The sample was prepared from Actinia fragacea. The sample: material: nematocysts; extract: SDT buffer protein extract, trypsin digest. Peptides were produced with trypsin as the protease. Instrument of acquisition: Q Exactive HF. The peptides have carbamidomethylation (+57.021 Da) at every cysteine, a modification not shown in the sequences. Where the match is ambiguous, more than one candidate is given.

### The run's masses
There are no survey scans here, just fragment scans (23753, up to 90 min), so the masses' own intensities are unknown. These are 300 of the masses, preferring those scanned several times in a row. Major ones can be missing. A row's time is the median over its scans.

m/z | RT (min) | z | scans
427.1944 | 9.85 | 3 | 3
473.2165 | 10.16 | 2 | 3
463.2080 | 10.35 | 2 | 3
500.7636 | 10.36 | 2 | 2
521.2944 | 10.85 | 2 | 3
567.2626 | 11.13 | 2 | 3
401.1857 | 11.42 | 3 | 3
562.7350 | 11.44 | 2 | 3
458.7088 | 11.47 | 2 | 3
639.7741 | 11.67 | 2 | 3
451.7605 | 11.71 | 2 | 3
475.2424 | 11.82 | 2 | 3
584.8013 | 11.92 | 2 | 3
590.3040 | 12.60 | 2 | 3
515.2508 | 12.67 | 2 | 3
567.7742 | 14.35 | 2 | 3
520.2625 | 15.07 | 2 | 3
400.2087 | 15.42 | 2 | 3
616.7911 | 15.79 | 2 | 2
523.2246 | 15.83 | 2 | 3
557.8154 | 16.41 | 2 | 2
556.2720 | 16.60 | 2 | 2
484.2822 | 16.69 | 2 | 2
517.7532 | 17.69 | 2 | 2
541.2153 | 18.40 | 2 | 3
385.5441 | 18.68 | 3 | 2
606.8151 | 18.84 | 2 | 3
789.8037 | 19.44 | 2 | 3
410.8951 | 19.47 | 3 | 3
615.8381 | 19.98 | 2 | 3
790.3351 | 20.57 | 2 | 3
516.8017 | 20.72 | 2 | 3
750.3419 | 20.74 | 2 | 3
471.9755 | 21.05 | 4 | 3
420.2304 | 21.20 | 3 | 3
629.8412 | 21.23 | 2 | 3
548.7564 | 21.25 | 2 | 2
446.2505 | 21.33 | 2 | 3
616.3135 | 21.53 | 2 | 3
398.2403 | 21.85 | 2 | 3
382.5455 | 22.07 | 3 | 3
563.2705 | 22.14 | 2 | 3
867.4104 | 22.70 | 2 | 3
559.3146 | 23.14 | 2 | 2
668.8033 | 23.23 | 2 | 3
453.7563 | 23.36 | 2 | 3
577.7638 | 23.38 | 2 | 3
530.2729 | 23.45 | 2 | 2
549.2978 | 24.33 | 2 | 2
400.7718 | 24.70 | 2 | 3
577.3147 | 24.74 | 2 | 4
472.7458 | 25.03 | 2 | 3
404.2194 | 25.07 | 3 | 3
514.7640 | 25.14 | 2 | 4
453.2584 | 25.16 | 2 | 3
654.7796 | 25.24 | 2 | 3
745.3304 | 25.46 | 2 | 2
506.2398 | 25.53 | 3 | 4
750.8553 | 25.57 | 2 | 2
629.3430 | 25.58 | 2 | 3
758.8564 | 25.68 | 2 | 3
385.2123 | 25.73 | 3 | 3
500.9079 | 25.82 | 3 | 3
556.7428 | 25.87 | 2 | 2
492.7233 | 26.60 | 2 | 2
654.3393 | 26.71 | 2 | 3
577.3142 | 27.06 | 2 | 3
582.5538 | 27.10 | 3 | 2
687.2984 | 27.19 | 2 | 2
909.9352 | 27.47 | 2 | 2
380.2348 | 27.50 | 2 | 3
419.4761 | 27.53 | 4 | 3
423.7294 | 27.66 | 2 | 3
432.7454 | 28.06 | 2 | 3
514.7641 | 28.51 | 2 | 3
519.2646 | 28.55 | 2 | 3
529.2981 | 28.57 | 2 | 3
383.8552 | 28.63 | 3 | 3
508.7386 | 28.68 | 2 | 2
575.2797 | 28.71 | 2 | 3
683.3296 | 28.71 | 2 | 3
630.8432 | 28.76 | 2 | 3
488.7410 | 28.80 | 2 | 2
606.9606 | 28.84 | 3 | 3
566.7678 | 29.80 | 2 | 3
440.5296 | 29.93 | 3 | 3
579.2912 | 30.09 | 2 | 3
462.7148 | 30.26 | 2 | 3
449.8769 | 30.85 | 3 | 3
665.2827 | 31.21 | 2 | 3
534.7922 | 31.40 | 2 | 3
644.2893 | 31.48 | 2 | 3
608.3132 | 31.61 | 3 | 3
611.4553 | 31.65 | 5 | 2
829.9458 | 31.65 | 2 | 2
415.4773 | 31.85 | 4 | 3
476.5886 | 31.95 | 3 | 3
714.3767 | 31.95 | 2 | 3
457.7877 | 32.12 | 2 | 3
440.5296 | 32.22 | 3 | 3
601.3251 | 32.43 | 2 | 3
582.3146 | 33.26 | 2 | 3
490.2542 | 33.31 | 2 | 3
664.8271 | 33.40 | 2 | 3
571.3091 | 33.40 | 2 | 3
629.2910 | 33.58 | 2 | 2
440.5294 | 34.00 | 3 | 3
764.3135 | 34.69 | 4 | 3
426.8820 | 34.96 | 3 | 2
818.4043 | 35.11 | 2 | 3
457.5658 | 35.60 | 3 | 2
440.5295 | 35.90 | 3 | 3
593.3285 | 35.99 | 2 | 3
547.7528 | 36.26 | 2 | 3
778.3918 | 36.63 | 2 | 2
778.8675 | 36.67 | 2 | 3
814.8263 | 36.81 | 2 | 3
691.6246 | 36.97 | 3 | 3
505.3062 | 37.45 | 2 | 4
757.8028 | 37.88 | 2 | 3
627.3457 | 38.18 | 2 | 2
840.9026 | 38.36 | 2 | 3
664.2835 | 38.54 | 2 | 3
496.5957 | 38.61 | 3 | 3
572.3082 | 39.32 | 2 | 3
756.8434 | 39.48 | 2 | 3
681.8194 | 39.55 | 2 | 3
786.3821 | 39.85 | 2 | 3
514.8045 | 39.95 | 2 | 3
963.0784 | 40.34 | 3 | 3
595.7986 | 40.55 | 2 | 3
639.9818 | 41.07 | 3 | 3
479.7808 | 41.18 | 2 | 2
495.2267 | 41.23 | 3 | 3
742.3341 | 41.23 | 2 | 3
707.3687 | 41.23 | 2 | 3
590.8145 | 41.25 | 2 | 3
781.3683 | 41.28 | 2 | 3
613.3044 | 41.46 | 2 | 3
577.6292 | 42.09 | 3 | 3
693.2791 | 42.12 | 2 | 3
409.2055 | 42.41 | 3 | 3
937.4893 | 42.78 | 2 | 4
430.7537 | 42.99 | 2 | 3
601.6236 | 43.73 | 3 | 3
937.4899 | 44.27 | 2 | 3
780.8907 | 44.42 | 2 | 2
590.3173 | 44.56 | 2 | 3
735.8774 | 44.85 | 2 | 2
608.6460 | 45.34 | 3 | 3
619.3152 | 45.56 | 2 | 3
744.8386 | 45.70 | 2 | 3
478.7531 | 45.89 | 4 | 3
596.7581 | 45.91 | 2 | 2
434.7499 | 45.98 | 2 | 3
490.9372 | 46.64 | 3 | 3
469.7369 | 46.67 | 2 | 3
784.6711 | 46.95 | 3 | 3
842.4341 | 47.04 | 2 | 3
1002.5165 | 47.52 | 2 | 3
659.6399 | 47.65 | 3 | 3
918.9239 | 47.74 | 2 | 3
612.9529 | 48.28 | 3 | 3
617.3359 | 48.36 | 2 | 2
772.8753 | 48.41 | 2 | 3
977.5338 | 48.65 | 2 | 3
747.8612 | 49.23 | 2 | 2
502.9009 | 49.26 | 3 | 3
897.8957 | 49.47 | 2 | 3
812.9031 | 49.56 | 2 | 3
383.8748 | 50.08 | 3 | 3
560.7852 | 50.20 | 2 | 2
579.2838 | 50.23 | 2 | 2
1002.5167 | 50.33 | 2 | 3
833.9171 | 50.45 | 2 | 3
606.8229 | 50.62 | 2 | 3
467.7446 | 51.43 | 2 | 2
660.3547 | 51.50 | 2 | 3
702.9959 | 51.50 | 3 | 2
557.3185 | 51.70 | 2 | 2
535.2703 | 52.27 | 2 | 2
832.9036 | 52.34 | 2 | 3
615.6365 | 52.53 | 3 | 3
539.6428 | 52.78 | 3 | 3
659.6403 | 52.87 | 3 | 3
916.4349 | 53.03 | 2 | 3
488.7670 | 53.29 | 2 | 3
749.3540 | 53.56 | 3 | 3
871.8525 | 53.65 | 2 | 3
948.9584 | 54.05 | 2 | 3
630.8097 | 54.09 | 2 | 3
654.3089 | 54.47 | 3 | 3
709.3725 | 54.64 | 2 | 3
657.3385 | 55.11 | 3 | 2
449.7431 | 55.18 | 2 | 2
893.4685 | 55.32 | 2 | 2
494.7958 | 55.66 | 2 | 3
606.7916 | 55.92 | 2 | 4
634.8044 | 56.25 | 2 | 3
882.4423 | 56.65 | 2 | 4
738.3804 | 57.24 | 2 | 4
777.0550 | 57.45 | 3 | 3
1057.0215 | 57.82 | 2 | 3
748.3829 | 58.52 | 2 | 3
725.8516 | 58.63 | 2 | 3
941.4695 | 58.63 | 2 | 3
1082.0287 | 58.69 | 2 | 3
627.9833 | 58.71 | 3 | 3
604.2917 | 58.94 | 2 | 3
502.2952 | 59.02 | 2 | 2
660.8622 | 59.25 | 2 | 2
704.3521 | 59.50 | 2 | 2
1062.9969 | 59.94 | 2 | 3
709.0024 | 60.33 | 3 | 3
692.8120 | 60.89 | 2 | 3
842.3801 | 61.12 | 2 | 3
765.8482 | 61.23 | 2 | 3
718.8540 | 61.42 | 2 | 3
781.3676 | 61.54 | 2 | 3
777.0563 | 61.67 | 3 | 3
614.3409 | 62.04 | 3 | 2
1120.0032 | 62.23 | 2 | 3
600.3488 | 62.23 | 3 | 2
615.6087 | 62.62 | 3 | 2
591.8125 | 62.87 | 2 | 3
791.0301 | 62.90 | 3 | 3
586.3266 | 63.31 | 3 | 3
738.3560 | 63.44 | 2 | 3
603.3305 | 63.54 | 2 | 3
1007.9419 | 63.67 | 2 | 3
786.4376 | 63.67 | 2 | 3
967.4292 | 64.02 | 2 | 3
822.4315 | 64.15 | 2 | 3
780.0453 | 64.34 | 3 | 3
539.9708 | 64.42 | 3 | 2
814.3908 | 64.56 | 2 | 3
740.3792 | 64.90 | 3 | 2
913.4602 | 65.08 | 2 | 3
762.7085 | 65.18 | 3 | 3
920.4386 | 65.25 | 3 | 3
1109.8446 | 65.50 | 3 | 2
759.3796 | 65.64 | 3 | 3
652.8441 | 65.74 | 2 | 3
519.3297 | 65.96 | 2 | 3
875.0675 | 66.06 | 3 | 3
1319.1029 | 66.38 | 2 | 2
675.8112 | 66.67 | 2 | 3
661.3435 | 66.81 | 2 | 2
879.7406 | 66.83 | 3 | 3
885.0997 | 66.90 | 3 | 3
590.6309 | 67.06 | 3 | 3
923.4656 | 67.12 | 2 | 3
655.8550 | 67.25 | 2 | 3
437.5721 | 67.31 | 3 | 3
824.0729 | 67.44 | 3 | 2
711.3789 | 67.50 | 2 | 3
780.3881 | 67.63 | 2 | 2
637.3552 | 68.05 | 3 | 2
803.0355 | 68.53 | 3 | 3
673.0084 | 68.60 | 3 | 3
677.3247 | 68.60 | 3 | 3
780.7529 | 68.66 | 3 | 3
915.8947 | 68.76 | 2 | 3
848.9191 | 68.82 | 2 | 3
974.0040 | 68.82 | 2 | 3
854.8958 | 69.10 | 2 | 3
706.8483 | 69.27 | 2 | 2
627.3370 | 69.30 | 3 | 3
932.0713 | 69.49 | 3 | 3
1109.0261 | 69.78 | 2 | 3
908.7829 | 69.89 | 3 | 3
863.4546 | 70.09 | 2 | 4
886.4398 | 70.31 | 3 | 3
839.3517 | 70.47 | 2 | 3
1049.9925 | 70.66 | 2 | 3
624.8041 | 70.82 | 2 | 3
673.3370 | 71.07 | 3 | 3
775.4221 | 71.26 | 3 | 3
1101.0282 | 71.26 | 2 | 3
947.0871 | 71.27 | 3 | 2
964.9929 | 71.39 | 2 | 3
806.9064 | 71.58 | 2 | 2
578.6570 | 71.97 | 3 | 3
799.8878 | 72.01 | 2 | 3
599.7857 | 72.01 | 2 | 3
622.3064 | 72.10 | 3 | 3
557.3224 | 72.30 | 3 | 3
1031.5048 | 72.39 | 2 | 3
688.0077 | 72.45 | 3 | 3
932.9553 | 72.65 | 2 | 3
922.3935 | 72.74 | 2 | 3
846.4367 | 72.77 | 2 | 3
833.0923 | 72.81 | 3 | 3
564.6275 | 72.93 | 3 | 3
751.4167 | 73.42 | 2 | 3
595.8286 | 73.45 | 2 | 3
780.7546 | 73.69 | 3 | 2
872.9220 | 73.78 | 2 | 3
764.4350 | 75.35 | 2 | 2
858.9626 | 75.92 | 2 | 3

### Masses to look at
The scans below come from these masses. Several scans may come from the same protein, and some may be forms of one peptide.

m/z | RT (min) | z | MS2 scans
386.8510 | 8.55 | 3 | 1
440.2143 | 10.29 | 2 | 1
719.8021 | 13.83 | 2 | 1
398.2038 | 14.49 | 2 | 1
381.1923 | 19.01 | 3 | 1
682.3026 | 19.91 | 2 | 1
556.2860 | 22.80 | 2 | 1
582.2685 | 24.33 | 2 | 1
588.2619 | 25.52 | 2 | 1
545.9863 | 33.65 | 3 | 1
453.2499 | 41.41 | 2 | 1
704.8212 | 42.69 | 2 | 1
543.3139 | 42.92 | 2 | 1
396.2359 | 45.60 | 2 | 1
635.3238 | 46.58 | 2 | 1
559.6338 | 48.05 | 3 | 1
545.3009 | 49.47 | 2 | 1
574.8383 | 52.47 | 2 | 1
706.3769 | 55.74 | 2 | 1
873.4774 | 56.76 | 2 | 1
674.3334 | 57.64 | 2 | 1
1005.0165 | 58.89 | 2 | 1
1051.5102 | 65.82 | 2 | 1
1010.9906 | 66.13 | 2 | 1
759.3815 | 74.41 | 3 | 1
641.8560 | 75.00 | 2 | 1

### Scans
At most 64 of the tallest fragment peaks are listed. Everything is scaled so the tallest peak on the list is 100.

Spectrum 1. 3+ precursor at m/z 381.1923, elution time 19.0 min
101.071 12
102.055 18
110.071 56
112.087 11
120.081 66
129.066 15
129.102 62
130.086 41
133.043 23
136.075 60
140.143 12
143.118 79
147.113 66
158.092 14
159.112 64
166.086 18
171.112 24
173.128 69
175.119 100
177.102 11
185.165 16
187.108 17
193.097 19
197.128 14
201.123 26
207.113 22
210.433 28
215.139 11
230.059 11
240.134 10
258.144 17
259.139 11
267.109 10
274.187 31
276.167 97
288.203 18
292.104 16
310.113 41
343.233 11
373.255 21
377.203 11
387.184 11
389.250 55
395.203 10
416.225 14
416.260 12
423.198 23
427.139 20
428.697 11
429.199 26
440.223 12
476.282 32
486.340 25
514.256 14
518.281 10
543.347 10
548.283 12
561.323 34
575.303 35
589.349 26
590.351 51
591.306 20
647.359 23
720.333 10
Proposed sequence: GDHLQDSLTR
How sure: 98%
Protein: Uncharacterized protein LOC116292758 (LOC116292758, A0A6P8HTF7, Actinia tenebrosa)
Peaks accounted for:
101.071,Q immonium
110.071,H immonium
112.087,R-NH3 immonium
158.092,y(1)-NH3
175.119,y(1)
259.139,y(2)-NH3
276.167,y(2)
292.104,b(3)-H2O
310.113,b(3)
389.250,y(3)
395.203,a(4)
423.198,b(4)
476.282,y(4)
591.306,y(5)

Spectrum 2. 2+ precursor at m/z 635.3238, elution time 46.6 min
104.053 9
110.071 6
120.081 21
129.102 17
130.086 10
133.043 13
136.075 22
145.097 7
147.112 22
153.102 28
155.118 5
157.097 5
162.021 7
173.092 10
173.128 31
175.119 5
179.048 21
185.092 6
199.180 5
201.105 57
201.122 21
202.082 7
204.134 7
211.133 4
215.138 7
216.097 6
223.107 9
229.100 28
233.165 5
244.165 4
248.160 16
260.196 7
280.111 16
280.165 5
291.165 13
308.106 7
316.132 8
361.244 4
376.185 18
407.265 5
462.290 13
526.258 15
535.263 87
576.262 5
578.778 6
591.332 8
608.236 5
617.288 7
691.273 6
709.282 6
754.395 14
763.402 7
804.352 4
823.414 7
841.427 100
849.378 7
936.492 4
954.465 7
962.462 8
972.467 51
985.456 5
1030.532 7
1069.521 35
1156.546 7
Proposed sequence: LSPMSYETLTK
How sure: 99%
Protein: Uncharacterized protein LOC116292758 (LOC116292758, A0A6P8HTF7, Actinia tenebrosa)
Peaks accounted for:
104.053,M immonium
129.102,y(1)-H2O
130.086,y(1)-NH3
136.075,Y immonium
147.112,y(1)
157.097,int. SP-CO
173.128,a(2)
185.092,int. SP
201.105,int. PM-CO
201.122,b(2)
215.138,int. TL
229.100,int. PM
248.160,y(2)
280.165,b(3)-H2O
316.132,int. SPM
361.244,y(3)
462.290,y(4)
526.258,y(9)-H2O^2
535.263,y(9)^2
578.778,y(10)^2
591.332,y(5)
608.236,int. PMSYE
709.282,int. PMSYET
754.395,y(6)
823.414,y(7)-H2O
841.427,y(7)
954.465,y(8)-H2O
972.467,y(8)
1069.521,y(9)
1156.546,y(10)

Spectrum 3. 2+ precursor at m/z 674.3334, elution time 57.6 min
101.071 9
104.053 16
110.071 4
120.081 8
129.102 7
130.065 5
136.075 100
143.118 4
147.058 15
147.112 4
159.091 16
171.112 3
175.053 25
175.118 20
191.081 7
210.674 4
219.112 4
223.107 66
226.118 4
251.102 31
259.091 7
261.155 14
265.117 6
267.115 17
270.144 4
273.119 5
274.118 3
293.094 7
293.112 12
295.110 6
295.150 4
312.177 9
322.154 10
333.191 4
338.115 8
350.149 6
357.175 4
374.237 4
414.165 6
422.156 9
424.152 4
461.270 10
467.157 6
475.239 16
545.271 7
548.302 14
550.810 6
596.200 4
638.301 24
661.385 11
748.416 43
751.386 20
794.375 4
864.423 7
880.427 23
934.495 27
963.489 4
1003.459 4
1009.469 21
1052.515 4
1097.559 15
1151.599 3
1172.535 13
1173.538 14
Proposed sequence: SYYWSLSSINK
How sure: 99%
Protein: Uncharacterized protein LOC116292758 (LOC116292758, A0A6P8HTF7, Actinia tenebrosa)
Peaks accounted for:
129.102,y(1)-H2O
136.075,Y immonium
147.112,y(1)
159.091,W immonium
223.107,a(2)
251.102,b(2)
261.155,y(2)
274.118,int. WS
322.154,int. YW-CO
350.149,int. YW
374.237,y(3)
414.165,b(3)
461.270,y(4)
548.302,y(5)
661.385,y(6)
748.416,y(7)
934.495,y(8)
1097.559,y(9)

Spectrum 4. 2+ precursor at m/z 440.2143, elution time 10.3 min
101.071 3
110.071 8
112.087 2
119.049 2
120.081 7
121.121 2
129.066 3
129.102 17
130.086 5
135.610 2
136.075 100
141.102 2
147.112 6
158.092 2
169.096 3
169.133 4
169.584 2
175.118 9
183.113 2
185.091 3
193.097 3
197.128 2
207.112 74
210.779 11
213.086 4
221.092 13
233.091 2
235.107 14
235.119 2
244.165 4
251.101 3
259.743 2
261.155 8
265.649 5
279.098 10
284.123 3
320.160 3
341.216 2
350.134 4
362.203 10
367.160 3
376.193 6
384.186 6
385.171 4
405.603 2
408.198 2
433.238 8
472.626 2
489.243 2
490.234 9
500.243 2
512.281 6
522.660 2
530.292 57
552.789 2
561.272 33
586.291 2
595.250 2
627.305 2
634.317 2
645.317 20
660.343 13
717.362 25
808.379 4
Proposed sequence: AYDPATNK
How sure: 99%
Protein: Uncharacterized protein LOC116292758 (LOC116292758, A0A6P8HTF7, Actinia tenebrosa)
Peaks accounted for:
129.102,y(1)-H2O
130.086,y(1)-NH3
136.075,Y immonium
141.102,int. PA-CO
147.112,y(1)
169.096,int. PA
185.091,int. DP-CO
207.112,a(2)
213.086,int. DP
235.107,b(2)
251.101,int. YD-CO
261.155,y(2)
265.649,y(5)^2
279.098,int. YD
284.123,int. DPA
350.134,b(3)
362.203,y(3)
384.186,int. PATN
385.171,int. DPAT
433.238,y(4)
512.281,y(5)-H2O
530.292,y(5)
627.305,y(6)-H2O
645.317,y(6)
808.379,y(7)

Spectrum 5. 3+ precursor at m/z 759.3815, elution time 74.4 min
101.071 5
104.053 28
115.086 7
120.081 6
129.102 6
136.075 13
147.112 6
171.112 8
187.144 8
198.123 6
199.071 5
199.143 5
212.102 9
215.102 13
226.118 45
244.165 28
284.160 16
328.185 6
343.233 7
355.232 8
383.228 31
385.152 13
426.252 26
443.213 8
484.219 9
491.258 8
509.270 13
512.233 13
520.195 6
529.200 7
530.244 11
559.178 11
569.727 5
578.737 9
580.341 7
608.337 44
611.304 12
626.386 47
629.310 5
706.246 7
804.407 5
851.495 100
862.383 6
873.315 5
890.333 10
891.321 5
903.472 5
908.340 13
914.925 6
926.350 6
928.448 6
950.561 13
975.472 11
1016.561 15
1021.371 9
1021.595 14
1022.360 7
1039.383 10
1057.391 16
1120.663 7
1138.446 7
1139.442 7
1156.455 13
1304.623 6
Proposed sequence: ESMNDFTTMVVAVPQPSVVPK
How sure: 99%
Protein: Uncharacterized protein LOC116292758 (LOC116292758, A0A6P8HTF7, Actinia tenebrosa)
Peaks accounted for:
101.071,Q immonium
104.053,M immonium
120.081,F immonium
129.102,y(1)-H2O
147.112,y(1)
171.112,int. VA
198.123,int. PQ-CO
199.071,b(2)-H2O
199.143,int. VV
226.118,int. PQ
244.165,y(2)
284.160,int. PSV
343.233,y(3)
383.228,int. PSVV
426.252,y(8)^2
509.270,int. PQPSV
559.178,b(5)-H2O
608.337,int. PQPSVV
626.386,y(6)
706.246,b(6)-H2O
851.495,y(8)
908.340,b(8)-H2O
926.350,b(8)
950.561,y(9)
1021.595,y(10)
1039.383,b(9)-H2O
1057.391,b(9)
1120.663,y(11)
1138.446,b(10)-H2O
1139.442,b(10)-NH3
1156.455,b(10)

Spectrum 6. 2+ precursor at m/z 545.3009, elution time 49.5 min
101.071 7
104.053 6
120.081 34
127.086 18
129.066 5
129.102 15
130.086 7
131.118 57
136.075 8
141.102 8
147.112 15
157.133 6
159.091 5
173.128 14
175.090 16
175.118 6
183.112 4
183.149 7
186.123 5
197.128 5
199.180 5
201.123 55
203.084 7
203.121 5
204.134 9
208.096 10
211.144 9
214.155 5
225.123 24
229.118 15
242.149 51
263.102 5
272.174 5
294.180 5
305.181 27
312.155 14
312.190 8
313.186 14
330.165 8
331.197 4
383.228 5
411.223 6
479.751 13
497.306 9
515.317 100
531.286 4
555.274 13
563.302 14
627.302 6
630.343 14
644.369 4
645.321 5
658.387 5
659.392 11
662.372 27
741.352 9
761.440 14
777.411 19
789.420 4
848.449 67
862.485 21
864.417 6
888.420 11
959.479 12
Proposed sequence: LQAFDPLTGK
How sure: 99%
Protein: Uncharacterized protein LOC116292758 (LOC116292758, A0A6P8HTF7, Actinia tenebrosa)
Peaks accounted for:
101.071,Q immonium
120.081,F immonium
129.102,y(1)-H2O
130.086,y(1)-NH3
147.112,y(1)
183.149,int. PL-CO
186.123,y(2)-H2O
204.134,y(2)
211.144,int. PL
214.155,a(2)
225.123,b(2)-NH3
242.149,b(2)
263.102,int. FD
294.180,int. PLT-H2O
305.181,y(3)
312.190,int. PLT
313.186,b(3)
479.751,y(9)-H2O^2
497.306,y(5)-H2O
515.317,y(5)
630.343,y(6)
777.411,y(7)
848.449,y(8)
959.479,y(9)-NH3

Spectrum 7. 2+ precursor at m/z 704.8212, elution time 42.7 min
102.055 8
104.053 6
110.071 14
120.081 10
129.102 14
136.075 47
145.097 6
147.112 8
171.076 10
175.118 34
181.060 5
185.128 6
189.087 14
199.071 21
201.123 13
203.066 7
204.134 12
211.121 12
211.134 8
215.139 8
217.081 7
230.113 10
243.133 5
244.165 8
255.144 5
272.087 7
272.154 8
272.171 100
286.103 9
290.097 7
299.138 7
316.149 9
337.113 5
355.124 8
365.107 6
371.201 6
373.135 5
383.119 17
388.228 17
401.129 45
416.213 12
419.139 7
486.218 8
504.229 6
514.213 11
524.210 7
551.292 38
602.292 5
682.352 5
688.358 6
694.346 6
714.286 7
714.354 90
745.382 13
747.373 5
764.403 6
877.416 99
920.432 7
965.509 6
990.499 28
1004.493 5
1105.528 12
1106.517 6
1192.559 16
Proposed sequence: ESSDLYYYNVR
How sure: 99%
Protein: Uncharacterized protein LOC116292758 (LOC116292758, A0A6P8HTF7, Actinia tenebrosa)
Peaks accounted for:
102.055,a(1)
136.075,Y immonium
175.118,y(1)
189.087,a(2)
199.071,b(2)-H2O
203.066,int. SD
217.081,b(2)
272.087,int. SSD-H2O
286.103,b(3)-H2O
290.097,int. SSD
316.149,int. SDL
371.201,y(3)-NH3
388.228,y(3)
401.129,b(4)-H2O
419.139,b(4)
514.213,b(5)-H2O
551.292,y(4)
714.354,y(5)
877.416,y(6)
990.499,y(7)
1105.528,y(8)
1192.559,y(9)

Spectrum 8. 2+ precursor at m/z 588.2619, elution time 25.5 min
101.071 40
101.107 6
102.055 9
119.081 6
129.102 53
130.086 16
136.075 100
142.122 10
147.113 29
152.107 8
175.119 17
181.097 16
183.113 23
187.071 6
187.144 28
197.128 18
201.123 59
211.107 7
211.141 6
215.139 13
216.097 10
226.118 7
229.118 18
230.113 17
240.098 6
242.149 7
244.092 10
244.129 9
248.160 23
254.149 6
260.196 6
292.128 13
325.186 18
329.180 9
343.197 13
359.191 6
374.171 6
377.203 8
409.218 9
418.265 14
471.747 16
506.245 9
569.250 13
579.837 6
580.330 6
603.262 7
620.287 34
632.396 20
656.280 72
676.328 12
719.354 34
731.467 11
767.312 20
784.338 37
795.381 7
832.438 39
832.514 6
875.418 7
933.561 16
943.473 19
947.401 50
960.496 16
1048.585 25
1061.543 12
Proposed sequence: EVYQSCSFR
How sure: 99%
Protein: Uncharacterized protein LOC116292758 (LOC116292758, A0A6P8HTF7, Actinia tenebrosa)
Peaks accounted for:
101.071,Q immonium
102.055,a(1)
136.075,Y immonium
175.119,y(1)
201.123,a(2)
211.107,b(2)-H2O
229.118,b(2)
374.171,b(3)-H2O
409.218,y(3)
569.250,y(4)
656.280,y(5)
784.338,y(6)
947.401,y(7)
Likely interfering peptide: KDTTVTIGTLK, 2+, precursor 588.85. Ions: y(1) 147.113, b(2) 244.129, y(2) 260.196, y(4) 418.265, y(6) 632.396, y(7) 731.467, y(8) 832.514, y(9) 933.561, y(10) 1048.585

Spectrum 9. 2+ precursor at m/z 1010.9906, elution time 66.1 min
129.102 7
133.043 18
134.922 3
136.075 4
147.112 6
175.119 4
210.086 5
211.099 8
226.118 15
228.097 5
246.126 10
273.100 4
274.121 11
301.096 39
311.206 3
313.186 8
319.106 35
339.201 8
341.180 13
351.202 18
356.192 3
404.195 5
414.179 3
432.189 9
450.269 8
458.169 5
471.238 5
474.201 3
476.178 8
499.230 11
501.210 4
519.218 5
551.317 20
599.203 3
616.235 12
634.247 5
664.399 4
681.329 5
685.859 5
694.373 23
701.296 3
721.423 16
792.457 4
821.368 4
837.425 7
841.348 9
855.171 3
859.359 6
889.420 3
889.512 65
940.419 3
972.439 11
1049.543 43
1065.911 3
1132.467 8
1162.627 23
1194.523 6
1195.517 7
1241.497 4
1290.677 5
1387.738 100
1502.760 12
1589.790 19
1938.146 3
Proposed sequence: GTCLSDPQLCPAGLTVGFK
How sure: 99%
Protein: Uncharacterized protein LOC116292758 (LOC116292758, A0A6P8HTF7, Actinia tenebrosa)
Peaks accounted for:
129.102,y(1)-H2O
133.043,C(cam) immonium
147.112,y(1)
226.118,int. PQ
246.126,int. CL-CO
274.121,int. CL
301.096,b(3)-H2O
319.106,b(3)
339.201,int. PQL
351.202,y(3)
404.195,a(4)
414.179,b(4)-H2O
432.189,b(4)
450.269,y(4)
476.178,int. CLSD
499.230,int. PQLC
501.210,b(5)-H2O
519.218,b(5)
551.317,y(5)
616.235,b(6)-H2O
634.247,b(6)
664.399,y(6)
685.859,y(13)-NH3^2
694.373,y(13)^2
721.423,y(7)
792.457,y(8)
841.348,b(8)-H2O
859.359,b(8)
889.512,y(9)
972.439,b(9)
1049.543,y(10)
1132.467,b(10)
1162.627,y(11)
1290.677,y(12)
1387.738,y(13)
1502.760,y(14)
1589.790,y(15)

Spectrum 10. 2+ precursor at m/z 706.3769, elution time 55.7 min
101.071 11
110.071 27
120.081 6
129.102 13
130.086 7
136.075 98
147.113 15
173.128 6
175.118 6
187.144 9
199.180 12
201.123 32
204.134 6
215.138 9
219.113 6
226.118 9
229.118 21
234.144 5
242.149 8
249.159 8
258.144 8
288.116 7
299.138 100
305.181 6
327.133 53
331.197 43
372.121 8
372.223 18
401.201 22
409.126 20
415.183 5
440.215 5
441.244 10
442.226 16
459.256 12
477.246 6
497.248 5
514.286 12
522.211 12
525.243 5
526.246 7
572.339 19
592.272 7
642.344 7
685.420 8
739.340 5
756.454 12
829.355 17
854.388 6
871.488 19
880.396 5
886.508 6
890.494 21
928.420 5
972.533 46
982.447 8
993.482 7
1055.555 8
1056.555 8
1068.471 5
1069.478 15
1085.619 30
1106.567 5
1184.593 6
Proposed sequence: YYITDAIIQPSK
How sure: 99%
Protein: Uncharacterized protein LOC116292758 (LOC116292758, A0A6P8HTF7, Actinia tenebrosa)
Peaks accounted for:
101.071,Q immonium
129.102,y(1)-H2O
130.086,y(1)-NH3
136.075,Y immonium
147.113,y(1)
187.144,int. IT-CO
215.138,int. IT
226.118,int. QP
234.144,y(2)
242.149,int. IQ
288.116,int. TDA
299.138,a(2)
327.133,b(2)
331.197,y(3)
401.201,int. ITDA
440.215,b(3)
441.244,y(4)-H2O
442.226,y(4)-NH3
459.256,y(4)
572.339,y(5)
685.420,y(6)
756.454,y(7)
871.488,y(8)
972.533,y(9)
1085.619,y(10)

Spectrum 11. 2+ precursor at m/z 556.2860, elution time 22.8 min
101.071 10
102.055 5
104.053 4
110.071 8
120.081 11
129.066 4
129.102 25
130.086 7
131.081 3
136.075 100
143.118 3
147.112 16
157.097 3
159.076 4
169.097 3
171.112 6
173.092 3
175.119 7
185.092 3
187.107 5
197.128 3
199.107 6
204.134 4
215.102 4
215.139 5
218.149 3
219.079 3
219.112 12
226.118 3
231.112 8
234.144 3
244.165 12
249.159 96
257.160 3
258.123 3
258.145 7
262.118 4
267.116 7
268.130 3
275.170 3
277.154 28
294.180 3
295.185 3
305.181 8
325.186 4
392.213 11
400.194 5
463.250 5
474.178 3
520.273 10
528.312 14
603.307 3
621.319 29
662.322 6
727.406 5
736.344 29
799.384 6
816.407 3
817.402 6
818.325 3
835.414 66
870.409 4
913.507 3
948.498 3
Proposed sequence: YIVDTGASSAK
How sure: 99%
Protein: Uncharacterized protein LOC116292758 (LOC116292758, A0A6P8HTF7, Actinia tenebrosa)
Peaks accounted for:
101.071,int. GA-CO
129.066,int. GA
129.102,y(1)-H2O
130.086,y(1)-NH3
131.081,int. TG-CO
136.075,Y immonium
147.112,y(1)
159.076,int. TG
187.107,int. VD-CO
215.102,int. VD
218.149,y(2)
249.159,a(2)
277.154,b(2)
305.181,y(3)
392.213,y(4)
463.250,y(5)
520.273,y(6)
603.307,y(7)-H2O
621.319,y(7)
736.344,y(8)
817.402,y(9)-H2O
835.414,y(9)
948.498,y(10)

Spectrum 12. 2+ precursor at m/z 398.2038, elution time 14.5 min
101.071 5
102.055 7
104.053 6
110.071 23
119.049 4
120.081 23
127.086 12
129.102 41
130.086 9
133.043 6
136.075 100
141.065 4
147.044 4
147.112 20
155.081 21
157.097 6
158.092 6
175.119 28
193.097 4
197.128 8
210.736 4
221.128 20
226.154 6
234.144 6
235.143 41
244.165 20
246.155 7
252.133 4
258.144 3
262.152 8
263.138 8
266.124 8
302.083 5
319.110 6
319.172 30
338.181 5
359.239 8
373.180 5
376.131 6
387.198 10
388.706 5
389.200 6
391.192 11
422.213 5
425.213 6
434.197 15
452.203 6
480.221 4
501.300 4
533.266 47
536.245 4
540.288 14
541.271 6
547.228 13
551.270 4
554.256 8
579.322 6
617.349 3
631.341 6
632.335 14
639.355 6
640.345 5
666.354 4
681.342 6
Proposed sequence: YVVDSGR
How sure: 95%
Protein: Uncharacterized protein LOC116292758 (LOC116292758, A0A6P8HTF7, Actinia tenebrosa)
Peaks accounted for:
136.075,Y immonium
158.092,y(1)-NH3
175.119,y(1)
235.143,a(2)
263.138,b(2)
319.172,y(3)
389.200,p-H2O^2
434.197,y(4)
533.266,y(5)
632.335,y(6)

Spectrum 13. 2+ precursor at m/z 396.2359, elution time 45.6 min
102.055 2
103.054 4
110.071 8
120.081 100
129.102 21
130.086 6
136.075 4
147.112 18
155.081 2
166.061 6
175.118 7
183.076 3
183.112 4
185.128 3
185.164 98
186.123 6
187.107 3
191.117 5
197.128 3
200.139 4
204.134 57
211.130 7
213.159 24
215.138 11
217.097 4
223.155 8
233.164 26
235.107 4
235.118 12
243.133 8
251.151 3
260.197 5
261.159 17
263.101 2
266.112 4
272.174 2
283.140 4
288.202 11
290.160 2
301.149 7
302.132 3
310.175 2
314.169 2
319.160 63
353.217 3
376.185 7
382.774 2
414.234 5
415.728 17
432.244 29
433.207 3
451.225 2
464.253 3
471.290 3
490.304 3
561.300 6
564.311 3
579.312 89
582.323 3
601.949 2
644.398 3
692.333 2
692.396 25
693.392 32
Proposed sequence: VLFLDGK
How sure: 99%
Protein: Uncharacterized protein LOC116292758 (LOC116292758, A0A6P8HTF7, Actinia tenebrosa)
Peaks accounted for:
120.081,F immonium
129.102,y(1)-H2O
130.086,y(1)-NH3
147.112,y(1)
185.164,a(2)
186.123,y(2)-H2O
187.107,y(2)-NH3
204.134,y(2)
213.159,b(2)
233.164,int. LF-CO
261.159,int. LF
290.160,y(5)^2
301.149,y(3)-H2O
302.132,y(3)-NH3
319.160,y(3)
376.185,int. FLD
414.234,y(4)-H2O
432.244,y(4)
433.207,int. FLDG
561.300,y(5)-H2O
579.312,y(5)
692.396,y(6)

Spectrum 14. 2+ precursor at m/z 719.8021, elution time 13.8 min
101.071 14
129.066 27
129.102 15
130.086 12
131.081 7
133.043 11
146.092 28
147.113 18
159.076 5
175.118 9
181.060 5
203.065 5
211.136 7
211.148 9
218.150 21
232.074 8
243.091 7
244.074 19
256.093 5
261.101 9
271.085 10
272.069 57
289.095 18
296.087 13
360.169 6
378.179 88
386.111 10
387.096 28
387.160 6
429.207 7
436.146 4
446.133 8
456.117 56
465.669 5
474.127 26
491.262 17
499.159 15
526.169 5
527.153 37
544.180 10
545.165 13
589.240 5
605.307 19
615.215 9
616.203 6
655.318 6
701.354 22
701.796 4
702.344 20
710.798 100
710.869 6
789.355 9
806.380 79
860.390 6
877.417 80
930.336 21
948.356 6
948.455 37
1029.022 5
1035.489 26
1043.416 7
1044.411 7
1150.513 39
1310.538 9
Proposed sequence: QCDSAASNNICAK
How sure: 90%
Protein: Uncharacterized protein LOC116292758 (LOC116292758, A0A6P8HTF7, Actinia tenebrosa)
Peaks accounted for:
101.071,a(1)
129.102,y(1)-H2O
130.086,y(1)-NH3
131.081,int. SA-CO
133.043,C(cam) immonium
147.113,y(1)
159.076,int. SA
203.065,int. DS
218.150,y(2)
232.074,int. CA
261.101,a(2)
271.085,b(2)-H2O
272.069,b(2)-NH3
289.095,b(2)
360.169,y(3)-H2O
378.179,y(3)
386.111,b(3)-H2O
387.096,b(3)-NH3
387.160,int. ASNN
429.207,int. SNNI
474.127,b(4)-NH3
491.262,y(4)
544.180,b(5)-H2O
545.165,b(5)-NH3
605.307,y(5)
615.215,b(6)-H2O
616.203,b(6)-NH3
710.798,p-H2O^2
789.355,y(7)-NH3
806.380,y(7)
860.390,y(8)-NH3
877.417,y(8)
930.336,b(9)-H2O
948.455,y(9)
1035.489,y(10)
1043.416,b(10)-H2O
1044.411,b(10)-NH3
1150.513,y(11)
1310.538,y(12)

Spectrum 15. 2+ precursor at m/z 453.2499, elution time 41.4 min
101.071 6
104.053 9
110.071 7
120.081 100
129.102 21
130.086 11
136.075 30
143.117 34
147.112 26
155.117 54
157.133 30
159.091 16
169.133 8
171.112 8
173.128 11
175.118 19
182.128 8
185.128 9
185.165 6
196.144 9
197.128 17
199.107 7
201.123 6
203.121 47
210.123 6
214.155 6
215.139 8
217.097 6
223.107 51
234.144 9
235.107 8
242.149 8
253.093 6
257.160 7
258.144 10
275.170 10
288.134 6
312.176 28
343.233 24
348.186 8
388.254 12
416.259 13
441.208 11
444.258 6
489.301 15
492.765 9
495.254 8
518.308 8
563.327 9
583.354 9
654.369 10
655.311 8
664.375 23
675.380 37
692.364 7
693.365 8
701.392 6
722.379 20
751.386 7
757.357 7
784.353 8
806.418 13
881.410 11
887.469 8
Proposed sequence: VMWTLQK
How sure: 99%
Protein: Uncharacterized protein LOC116292758 (LOC116292758, A0A6P8HTF7, Actinia tenebrosa)
Peaks accounted for:
101.071,Q immonium
104.053,M immonium
129.102,y(1)-H2O
130.086,y(1)-NH3
147.112,y(1)
159.091,W immonium
203.121,a(2)
257.160,y(2)-H2O
258.144,y(2)-NH3
275.170,y(2)
388.254,y(3)
489.301,y(4)
675.380,y(5)
806.418,y(6)

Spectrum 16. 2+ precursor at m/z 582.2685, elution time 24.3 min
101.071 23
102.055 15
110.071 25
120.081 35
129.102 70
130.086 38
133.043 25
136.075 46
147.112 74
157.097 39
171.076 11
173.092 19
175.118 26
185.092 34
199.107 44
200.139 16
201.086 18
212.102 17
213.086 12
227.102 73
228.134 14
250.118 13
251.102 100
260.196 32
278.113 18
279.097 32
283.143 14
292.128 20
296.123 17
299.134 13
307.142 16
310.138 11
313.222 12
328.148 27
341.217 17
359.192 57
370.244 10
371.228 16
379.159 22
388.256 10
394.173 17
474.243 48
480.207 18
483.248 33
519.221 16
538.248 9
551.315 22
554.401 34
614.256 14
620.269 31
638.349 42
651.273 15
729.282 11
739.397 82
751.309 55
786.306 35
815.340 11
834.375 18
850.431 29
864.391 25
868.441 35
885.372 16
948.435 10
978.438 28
Proposed sequence: SPNIMTCPDK at M+1
How sure: 99%
Protein: Uncharacterized protein LOC116292758 (LOC116292758, A0A6P8HTF7, Actinia tenebrosa)
Peaks accounted for:
129.102,y(1)-H2O
130.086,y(1)-NH3
133.043,C(cam) immonium
147.112,y(1)
157.097,a(2)
185.092,b(2)
299.134,b(3)
359.192,y(3)
519.221,y(4)
538.248,y(9)^2
620.269,y(5)
751.309,y(6)
864.391,y(7)
978.438,y(8)

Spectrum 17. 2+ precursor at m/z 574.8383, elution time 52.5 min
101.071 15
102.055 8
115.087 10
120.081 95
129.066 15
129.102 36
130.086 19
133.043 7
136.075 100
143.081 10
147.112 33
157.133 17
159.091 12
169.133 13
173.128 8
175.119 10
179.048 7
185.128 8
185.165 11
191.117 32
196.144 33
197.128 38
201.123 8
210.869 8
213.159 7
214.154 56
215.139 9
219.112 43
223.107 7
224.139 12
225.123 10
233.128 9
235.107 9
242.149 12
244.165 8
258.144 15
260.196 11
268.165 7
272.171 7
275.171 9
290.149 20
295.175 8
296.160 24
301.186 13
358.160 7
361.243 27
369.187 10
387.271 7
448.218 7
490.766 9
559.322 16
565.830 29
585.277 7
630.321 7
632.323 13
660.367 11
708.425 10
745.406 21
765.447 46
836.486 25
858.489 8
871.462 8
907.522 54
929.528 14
Proposed sequence: QIAAGSFITIK
How sure: 99%
Protein: Uncharacterized protein LOC116292758 (LOC116292758, A0A6P8HTF7, Actinia tenebrosa)
Peaks accounted for:
101.071,a(1)
115.087,int. AA-CO
120.081,F immonium
129.066,int. AG
129.102,y(1)-H2O
130.086,y(1)-NH3
143.081,int. AA
147.112,y(1)
157.133,int. IA-CO
185.128,int. IA
197.128,int. IT-H2O
214.154,a(2)
215.139,int. IT
224.139,b(2)-H2O
225.123,b(2)-NH3
235.107,int. SF
242.149,b(2)
260.196,y(2)
295.175,b(3)-H2O
296.160,b(3)-NH3
361.243,y(3)
565.830,p-H2O^2
708.425,y(6)
765.447,y(7)
836.486,y(8)
871.462,b(9)-H2O
907.522,y(9)

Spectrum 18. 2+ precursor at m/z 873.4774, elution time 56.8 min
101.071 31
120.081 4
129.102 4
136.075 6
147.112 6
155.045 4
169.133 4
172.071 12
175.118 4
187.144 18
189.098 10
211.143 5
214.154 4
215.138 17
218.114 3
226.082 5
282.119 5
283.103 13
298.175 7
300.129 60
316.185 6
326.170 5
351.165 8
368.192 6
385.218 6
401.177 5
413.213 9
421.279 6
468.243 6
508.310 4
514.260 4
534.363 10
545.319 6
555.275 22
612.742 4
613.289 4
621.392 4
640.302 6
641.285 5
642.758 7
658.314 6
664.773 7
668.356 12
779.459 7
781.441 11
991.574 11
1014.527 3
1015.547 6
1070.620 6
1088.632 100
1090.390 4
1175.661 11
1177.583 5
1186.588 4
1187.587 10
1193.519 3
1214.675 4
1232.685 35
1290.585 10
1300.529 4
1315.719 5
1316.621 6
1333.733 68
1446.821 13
Proposed sequence: GNQITGSPPLLISGTYK
How sure: 99%
Protein: Uncharacterized protein LOC116292758 (LOC116292758, A0A6P8HTF7, Actinia tenebrosa)
Peaks accounted for:
101.071,Q immonium
129.102,y(1)-H2O
136.075,Y immonium
147.112,y(1)
155.045,b(2)-NH3
172.071,b(2)
187.144,int. IT-CO
211.143,int. PL
215.138,int. IT
282.119,b(3)-H2O
283.103,b(3)-NH3
300.129,b(3)
385.218,a(4)
413.213,b(4)
421.279,int. PPLL
468.243,y(4)
514.260,b(5)
534.363,int. PPLLI
555.275,y(5)
621.392,int. PPLLIS
640.302,b(7)-H2O
641.285,b(7)-NH3
658.314,b(7)
668.356,y(6)
781.441,y(7)
991.574,y(9)
1070.620,y(10)-H2O
1088.632,y(10)
1175.661,y(11)
1214.675,y(12)-H2O
1232.685,y(12)
1315.719,y(13)-H2O
1333.733,y(13)
1446.821,y(14)

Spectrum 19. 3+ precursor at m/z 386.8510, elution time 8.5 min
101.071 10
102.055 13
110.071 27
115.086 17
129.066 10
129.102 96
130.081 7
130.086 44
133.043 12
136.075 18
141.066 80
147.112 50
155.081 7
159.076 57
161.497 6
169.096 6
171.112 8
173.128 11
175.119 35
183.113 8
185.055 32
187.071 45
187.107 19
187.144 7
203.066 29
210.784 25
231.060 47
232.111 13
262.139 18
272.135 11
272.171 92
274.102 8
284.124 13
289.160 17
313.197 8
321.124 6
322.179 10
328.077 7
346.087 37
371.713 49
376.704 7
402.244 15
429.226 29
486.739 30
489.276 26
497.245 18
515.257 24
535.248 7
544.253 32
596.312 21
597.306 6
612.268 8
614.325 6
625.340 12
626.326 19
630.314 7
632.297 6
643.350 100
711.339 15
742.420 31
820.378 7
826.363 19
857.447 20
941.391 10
Proposed sequence: ADDDVGRPADK
How sure: 99%
Protein: Uncharacterized protein LOC116292758 (LOC116292758, A0A6P8HTF7, Actinia tenebrosa)
Peaks accounted for:
129.102,y(1)-H2O
130.086,y(1)-NH3
147.112,y(1)
159.076,a(2)
187.071,b(2)
262.139,y(2)
274.102,a(3)
284.124,int. PAD
313.197,int. VGR
322.179,y(6)^2
346.087,int. DDD
371.713,y(7)^2
429.226,y(8)^2
486.739,y(9)^2
535.248,y(10)-H2O^2
544.253,y(10)^2
625.340,y(6)-H2O
626.326,y(6)-NH3
643.350,y(6)
742.420,y(7)
826.363,b(8)
857.447,y(8)

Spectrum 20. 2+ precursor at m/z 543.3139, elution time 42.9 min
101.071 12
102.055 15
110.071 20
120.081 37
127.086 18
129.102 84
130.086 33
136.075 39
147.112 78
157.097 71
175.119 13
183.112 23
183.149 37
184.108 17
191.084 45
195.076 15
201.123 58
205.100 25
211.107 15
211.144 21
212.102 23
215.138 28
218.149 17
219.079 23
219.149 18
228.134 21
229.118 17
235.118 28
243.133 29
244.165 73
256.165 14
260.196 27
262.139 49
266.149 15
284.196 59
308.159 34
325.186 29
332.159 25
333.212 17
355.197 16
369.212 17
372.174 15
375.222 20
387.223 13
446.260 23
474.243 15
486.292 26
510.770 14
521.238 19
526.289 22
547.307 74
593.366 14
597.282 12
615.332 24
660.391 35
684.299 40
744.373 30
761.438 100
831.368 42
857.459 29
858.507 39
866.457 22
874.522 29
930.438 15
Proposed sequence: NPITLTAIDK
How sure: 99%
Protein: Uncharacterized protein LOC116292758 (LOC116292758, A0A6P8HTF7, Actinia tenebrosa)
Peaks accounted for:
129.102,y(1)-H2O
130.086,y(1)-NH3
147.112,y(1)
184.108,a(2)
195.076,b(2)-NH3
212.102,b(2)
262.139,y(2)
308.159,b(3)-NH3
325.186,b(3)
375.222,y(3)
387.223,int. TLTA
446.260,y(4)
486.292,y(9)^2
547.307,y(5)
660.391,y(6)
761.438,y(7)
874.522,y(8)

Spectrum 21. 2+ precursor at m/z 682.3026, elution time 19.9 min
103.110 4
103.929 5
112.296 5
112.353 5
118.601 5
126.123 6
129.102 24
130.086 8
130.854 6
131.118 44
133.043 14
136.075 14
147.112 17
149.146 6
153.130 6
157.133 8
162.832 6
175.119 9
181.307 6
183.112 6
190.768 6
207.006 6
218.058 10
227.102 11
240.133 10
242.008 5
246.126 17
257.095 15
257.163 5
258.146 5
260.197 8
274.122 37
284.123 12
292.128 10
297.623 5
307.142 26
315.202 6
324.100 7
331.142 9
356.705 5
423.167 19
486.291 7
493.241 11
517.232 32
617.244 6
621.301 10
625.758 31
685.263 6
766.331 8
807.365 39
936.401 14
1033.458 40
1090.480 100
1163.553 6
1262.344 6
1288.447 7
Proposed sequence: ICGPEGEQSVCK
How sure: 99%
Protein: Uncharacterized protein LOC116292758 (LOC116292758, A0A6P8HTF7, Actinia tenebrosa)
Peaks accounted for:
129.102,y(1)-H2O
130.086,y(1)-NH3
133.043,C(cam) immonium
147.112,y(1)
218.058,int. CG
227.102,int. PE
246.126,a(2)
274.122,b(2)
284.123,int. GPE
307.142,y(2)
331.142,b(3)
493.241,y(4)
517.232,y(9)^2
617.244,y(11)-NH3^2
621.301,y(5)
625.758,y(11)^2
807.365,y(7)
936.401,y(8)
1033.458,y(9)
1090.480,y(10)

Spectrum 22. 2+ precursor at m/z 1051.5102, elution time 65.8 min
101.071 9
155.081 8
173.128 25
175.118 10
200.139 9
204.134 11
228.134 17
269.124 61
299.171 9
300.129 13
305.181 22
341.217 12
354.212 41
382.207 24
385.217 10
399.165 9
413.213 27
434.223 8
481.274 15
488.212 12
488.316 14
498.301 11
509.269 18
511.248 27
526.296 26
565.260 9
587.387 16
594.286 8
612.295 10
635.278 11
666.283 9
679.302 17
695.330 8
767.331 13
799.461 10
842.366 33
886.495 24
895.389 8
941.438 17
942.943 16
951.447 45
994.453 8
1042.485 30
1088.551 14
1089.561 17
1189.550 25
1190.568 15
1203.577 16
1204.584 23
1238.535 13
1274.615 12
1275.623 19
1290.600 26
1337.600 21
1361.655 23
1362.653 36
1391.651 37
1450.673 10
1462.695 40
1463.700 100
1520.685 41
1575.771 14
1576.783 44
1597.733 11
Proposed sequence: unidentified

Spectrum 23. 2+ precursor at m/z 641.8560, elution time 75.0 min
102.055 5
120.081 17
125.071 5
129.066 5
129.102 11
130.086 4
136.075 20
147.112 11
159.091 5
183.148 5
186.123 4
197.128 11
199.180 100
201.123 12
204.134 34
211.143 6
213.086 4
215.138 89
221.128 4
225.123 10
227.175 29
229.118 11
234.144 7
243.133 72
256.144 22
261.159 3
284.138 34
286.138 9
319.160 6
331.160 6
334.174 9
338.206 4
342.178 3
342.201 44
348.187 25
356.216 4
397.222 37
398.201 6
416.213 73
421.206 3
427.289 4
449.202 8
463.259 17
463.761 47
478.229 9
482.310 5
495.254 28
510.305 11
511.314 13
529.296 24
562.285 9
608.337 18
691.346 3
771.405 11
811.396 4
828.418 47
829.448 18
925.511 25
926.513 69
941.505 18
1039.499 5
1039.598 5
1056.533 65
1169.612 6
Proposed sequence: LIDLGYLFNSK
How sure: 99%
Protein: Uncharacterized protein LOC116292758 (LOC116292758, A0A6P8HTF7, Actinia tenebrosa)
Peaks accounted for:
120.081,F immonium
129.102,y(1)-H2O
130.086,y(1)-NH3
136.075,Y immonium
147.112,y(1)
199.180,a(2)
227.175,b(2)
234.144,y(2)
286.138,int. DLG
331.160,y(3)-NH3
334.174,int. LGY
342.201,b(3)
348.187,y(3)
449.202,int. DLGY
478.229,y(4)-NH3
495.254,y(4)
608.337,y(5)
771.405,y(6)
811.396,y(7)-NH3
828.418,y(7)
941.505,y(8)
1039.499,y(9)-NH3
1056.533,y(9)
1169.612,y(10)

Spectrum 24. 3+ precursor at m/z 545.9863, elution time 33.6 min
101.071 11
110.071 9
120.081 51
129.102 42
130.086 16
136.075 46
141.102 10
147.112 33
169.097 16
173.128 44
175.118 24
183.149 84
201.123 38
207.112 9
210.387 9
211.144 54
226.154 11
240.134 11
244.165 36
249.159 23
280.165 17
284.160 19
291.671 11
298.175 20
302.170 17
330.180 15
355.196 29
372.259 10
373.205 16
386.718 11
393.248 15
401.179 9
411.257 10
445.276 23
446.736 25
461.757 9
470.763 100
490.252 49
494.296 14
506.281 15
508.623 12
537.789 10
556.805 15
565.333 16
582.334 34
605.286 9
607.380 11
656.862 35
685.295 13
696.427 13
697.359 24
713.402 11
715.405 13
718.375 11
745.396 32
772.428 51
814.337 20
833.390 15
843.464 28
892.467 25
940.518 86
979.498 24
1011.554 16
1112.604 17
Proposed sequence: IPISITAPAGSQQKPK
How sure: 99%
Protein: Uncharacterized protein LOC116292758 (LOC116292758, A0A6P8HTF7, Actinia tenebrosa)
Peaks accounted for:
101.071,Q immonium
129.102,y(1)-H2O
130.086,y(1)-NH3
141.102,int. AP-CO
147.112,y(1)
169.097,int. AP
173.128,int. IS-CO
183.149,a(2)
201.123,int. IS
211.144,b(2)
226.154,y(2)-H2O
240.134,int. APA
244.165,y(2)
280.165,int. PIS-H2O
284.160,int. SIT-H2O
298.175,int. PIS
302.170,int. SIT
372.259,y(3)
373.205,int. SITA
386.718,y(7)^2
393.248,b(4)-H2O
401.179,int. GSQQ
411.257,b(4)
461.757,y(9)-H2O^2
470.763,y(9)^2
506.281,y(10)^2
556.805,y(11)^2
607.380,b(6)-H2O
656.862,y(13)^2
696.427,b(7)
713.402,y(14)^2
715.405,y(6)
772.428,y(7)
843.464,y(8)
940.518,y(9)
1011.554,y(10)
1112.604,y(11)

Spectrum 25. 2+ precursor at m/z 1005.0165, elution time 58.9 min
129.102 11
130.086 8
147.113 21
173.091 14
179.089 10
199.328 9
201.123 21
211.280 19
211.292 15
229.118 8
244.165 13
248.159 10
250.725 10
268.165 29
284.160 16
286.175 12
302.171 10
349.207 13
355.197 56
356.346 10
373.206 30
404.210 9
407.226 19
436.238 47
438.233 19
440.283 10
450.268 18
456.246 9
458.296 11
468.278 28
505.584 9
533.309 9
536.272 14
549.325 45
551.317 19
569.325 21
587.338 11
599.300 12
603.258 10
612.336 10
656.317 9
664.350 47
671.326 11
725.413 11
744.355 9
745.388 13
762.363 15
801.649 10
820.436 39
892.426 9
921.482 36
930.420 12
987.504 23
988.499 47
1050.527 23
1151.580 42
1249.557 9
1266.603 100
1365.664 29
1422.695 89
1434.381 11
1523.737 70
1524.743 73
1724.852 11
Proposed sequence: ATLSLTGVDTETGVDISTTK
How sure: 99%
Protein: Uncharacterized protein LOC116292758 (LOC116292758, A0A6P8HTF7, Actinia tenebrosa)
Peaks accounted for:
129.102,y(1)-H2O
130.086,y(1)-NH3
147.113,y(1)
173.091,b(2)
201.123,int. LS
229.118,int. DI
248.159,y(2)
268.165,b(3)-H2O
284.160,int. TLS-H2O
286.175,b(3)
302.171,int. TLS
349.207,y(3)
355.197,b(4)-H2O
373.206,b(4)
436.238,y(4)
468.278,b(5)-H2O
549.325,y(5)
569.325,b(6)-H2O
587.338,b(6)
664.350,y(6)
725.413,b(8)-H2O
762.363,y(15)^2
820.436,y(8)
921.482,y(9)
1050.527,y(10)
1151.580,y(11)
1266.603,y(12)
1365.664,y(13)
1422.695,y(14)
1523.737,y(15)
1524.743,y(15) 13C

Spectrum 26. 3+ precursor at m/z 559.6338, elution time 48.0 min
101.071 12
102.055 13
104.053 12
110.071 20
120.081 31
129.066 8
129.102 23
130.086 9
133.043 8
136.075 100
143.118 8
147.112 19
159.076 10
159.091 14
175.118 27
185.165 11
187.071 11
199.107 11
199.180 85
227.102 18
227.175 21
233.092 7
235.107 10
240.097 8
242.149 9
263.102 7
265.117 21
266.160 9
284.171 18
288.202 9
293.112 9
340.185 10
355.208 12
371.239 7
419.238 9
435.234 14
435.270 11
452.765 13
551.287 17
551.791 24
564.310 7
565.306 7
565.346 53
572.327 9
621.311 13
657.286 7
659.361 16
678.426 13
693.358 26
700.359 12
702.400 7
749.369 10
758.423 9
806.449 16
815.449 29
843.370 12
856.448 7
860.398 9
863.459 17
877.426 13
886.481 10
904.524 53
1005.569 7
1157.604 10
Proposed sequence: LIGEDGSTPELPLAHK
How sure: 99%
Protein: Uncharacterized protein LOC116292758 (LOC116292758, A0A6P8HTF7, Actinia tenebrosa)
Peaks accounted for:
102.055,E immonium
110.071,H immonium
129.102,y(1)-H2O
130.086,y(1)-NH3
147.112,y(1)
199.180,a(2)
227.175,b(2)
266.160,y(2)-H2O
284.171,y(2)
340.185,int. PEL
355.208,y(3)
419.238,int. PLAH
452.765,y(8)^2
565.346,y(5)
678.426,y(6)
904.524,y(8)
1005.569,y(9)

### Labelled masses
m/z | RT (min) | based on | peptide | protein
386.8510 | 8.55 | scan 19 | ADDDVGRPADK | Uncharacterized protein LOC116292758 (A0A6P8HTF7)
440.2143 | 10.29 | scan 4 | AYDPATNK | Uncharacterized protein LOC116292758 (A0A6P8HTF7)
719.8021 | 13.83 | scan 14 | QCDSAASNNICAK | Uncharacterized protein LOC116292758 (A0A6P8HTF7)
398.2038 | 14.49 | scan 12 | YVVDSGR | Uncharacterized protein LOC116292758 (A0A6P8HTF7)
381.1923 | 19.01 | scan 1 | GDHLQDSLTR | Uncharacterized protein LOC116292758 (A0A6P8HTF7)
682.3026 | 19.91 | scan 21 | ICGPEGEQSVCK | Uncharacterized protein LOC116292758 (A0A6P8HTF7)
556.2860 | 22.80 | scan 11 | YIVDTGASSAK | Uncharacterized protein LOC116292758 (A0A6P8HTF7)
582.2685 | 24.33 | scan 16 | SPNIMTCPDK at M+1 | Uncharacterized protein LOC116292758 (A0A6P8HTF7)
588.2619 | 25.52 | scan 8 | EVYQSCSFR | Uncharacterized protein LOC116292758 (A0A6P8HTF7)
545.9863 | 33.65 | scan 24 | IPISITAPAGSQQKPK | Uncharacterized protein LOC116292758 (A0A6P8HTF7)
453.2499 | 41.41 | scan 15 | VMWTLQK | Uncharacterized protein LOC116292758 (A0A6P8HTF7)
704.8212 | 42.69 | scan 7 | ESSDLYYYNVR | Uncharacterized protein LOC116292758 (A0A6P8HTF7)
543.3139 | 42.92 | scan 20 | NPITLTAIDK | Uncharacterized protein LOC116292758 (A0A6P8HTF7)
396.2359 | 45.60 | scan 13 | VLFLDGK | Uncharacterized protein LOC116292758 (A0A6P8HTF7)
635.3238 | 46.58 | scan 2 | LSPMSYETLTK | Uncharacterized protein LOC116292758 (A0A6P8HTF7)
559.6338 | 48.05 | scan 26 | LIGEDGSTPELPLAHK | Uncharacterized protein LOC116292758 (A0A6P8HTF7)
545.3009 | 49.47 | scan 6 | LQAFDPLTGK | Uncharacterized protein LOC116292758 (A0A6P8HTF7)
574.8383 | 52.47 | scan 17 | QIAAGSFITIK | Uncharacterized protein LOC116292758 (A0A6P8HTF7)
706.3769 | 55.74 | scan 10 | YYITDAIIQPSK | Uncharacterized protein LOC116292758 (A0A6P8HTF7)
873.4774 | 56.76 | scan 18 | GNQITGSPPLLISGTYK | Uncharacterized protein LOC116292758 (A0A6P8HTF7)
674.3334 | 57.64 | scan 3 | SYYWSLSSINK | Uncharacterized protein LOC116292758 (A0A6P8HTF7)
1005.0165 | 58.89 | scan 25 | ATLSLTGVDTETGVDISTTK | Uncharacterized protein LOC116292758 (A0A6P8HTF7)
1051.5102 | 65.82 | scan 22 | unassigned | -
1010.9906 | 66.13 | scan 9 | GTCLSDPQLCPAGLTVGFK | Uncharacterized protein LOC116292758 (A0A6P8HTF7)
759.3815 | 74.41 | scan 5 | ESMNDFTTMVVAVPQPSVVPK | Uncharacterized protein LOC116292758 (A0A6P8HTF7)
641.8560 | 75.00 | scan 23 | LIDLGYLFNSK | Uncharacterized protein LOC116292758 (A0A6P8HTF7)

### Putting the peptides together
- Scans 1, 2, 3, 4, 5, 6, 7, 8, 9, 10, 11, 12, 13, 14, 15, 16, 17, 18, 19, 20, 21, 23, 24, 25 and 26: 25 peptides of Uncharacterized protein LOC116292758 (LOC116292758, A0A6P8HTF7, Actinia tenebrosa). These scans cover residues 6-14, 27-39, 123-150, 590-599, 744-759, 974-985, 1115-1125, 1137-1144, 1187-1197, 1468-1474, 1603-1609, 1823-1842, 1935-1945, 2115-2125, 2421-2430, 2718-2728, 2867-2894, 2936-2954, 3048-3057, 3227-3236, 3252-3262, 3369-3384 and 3655-3666 of its 3754 residues.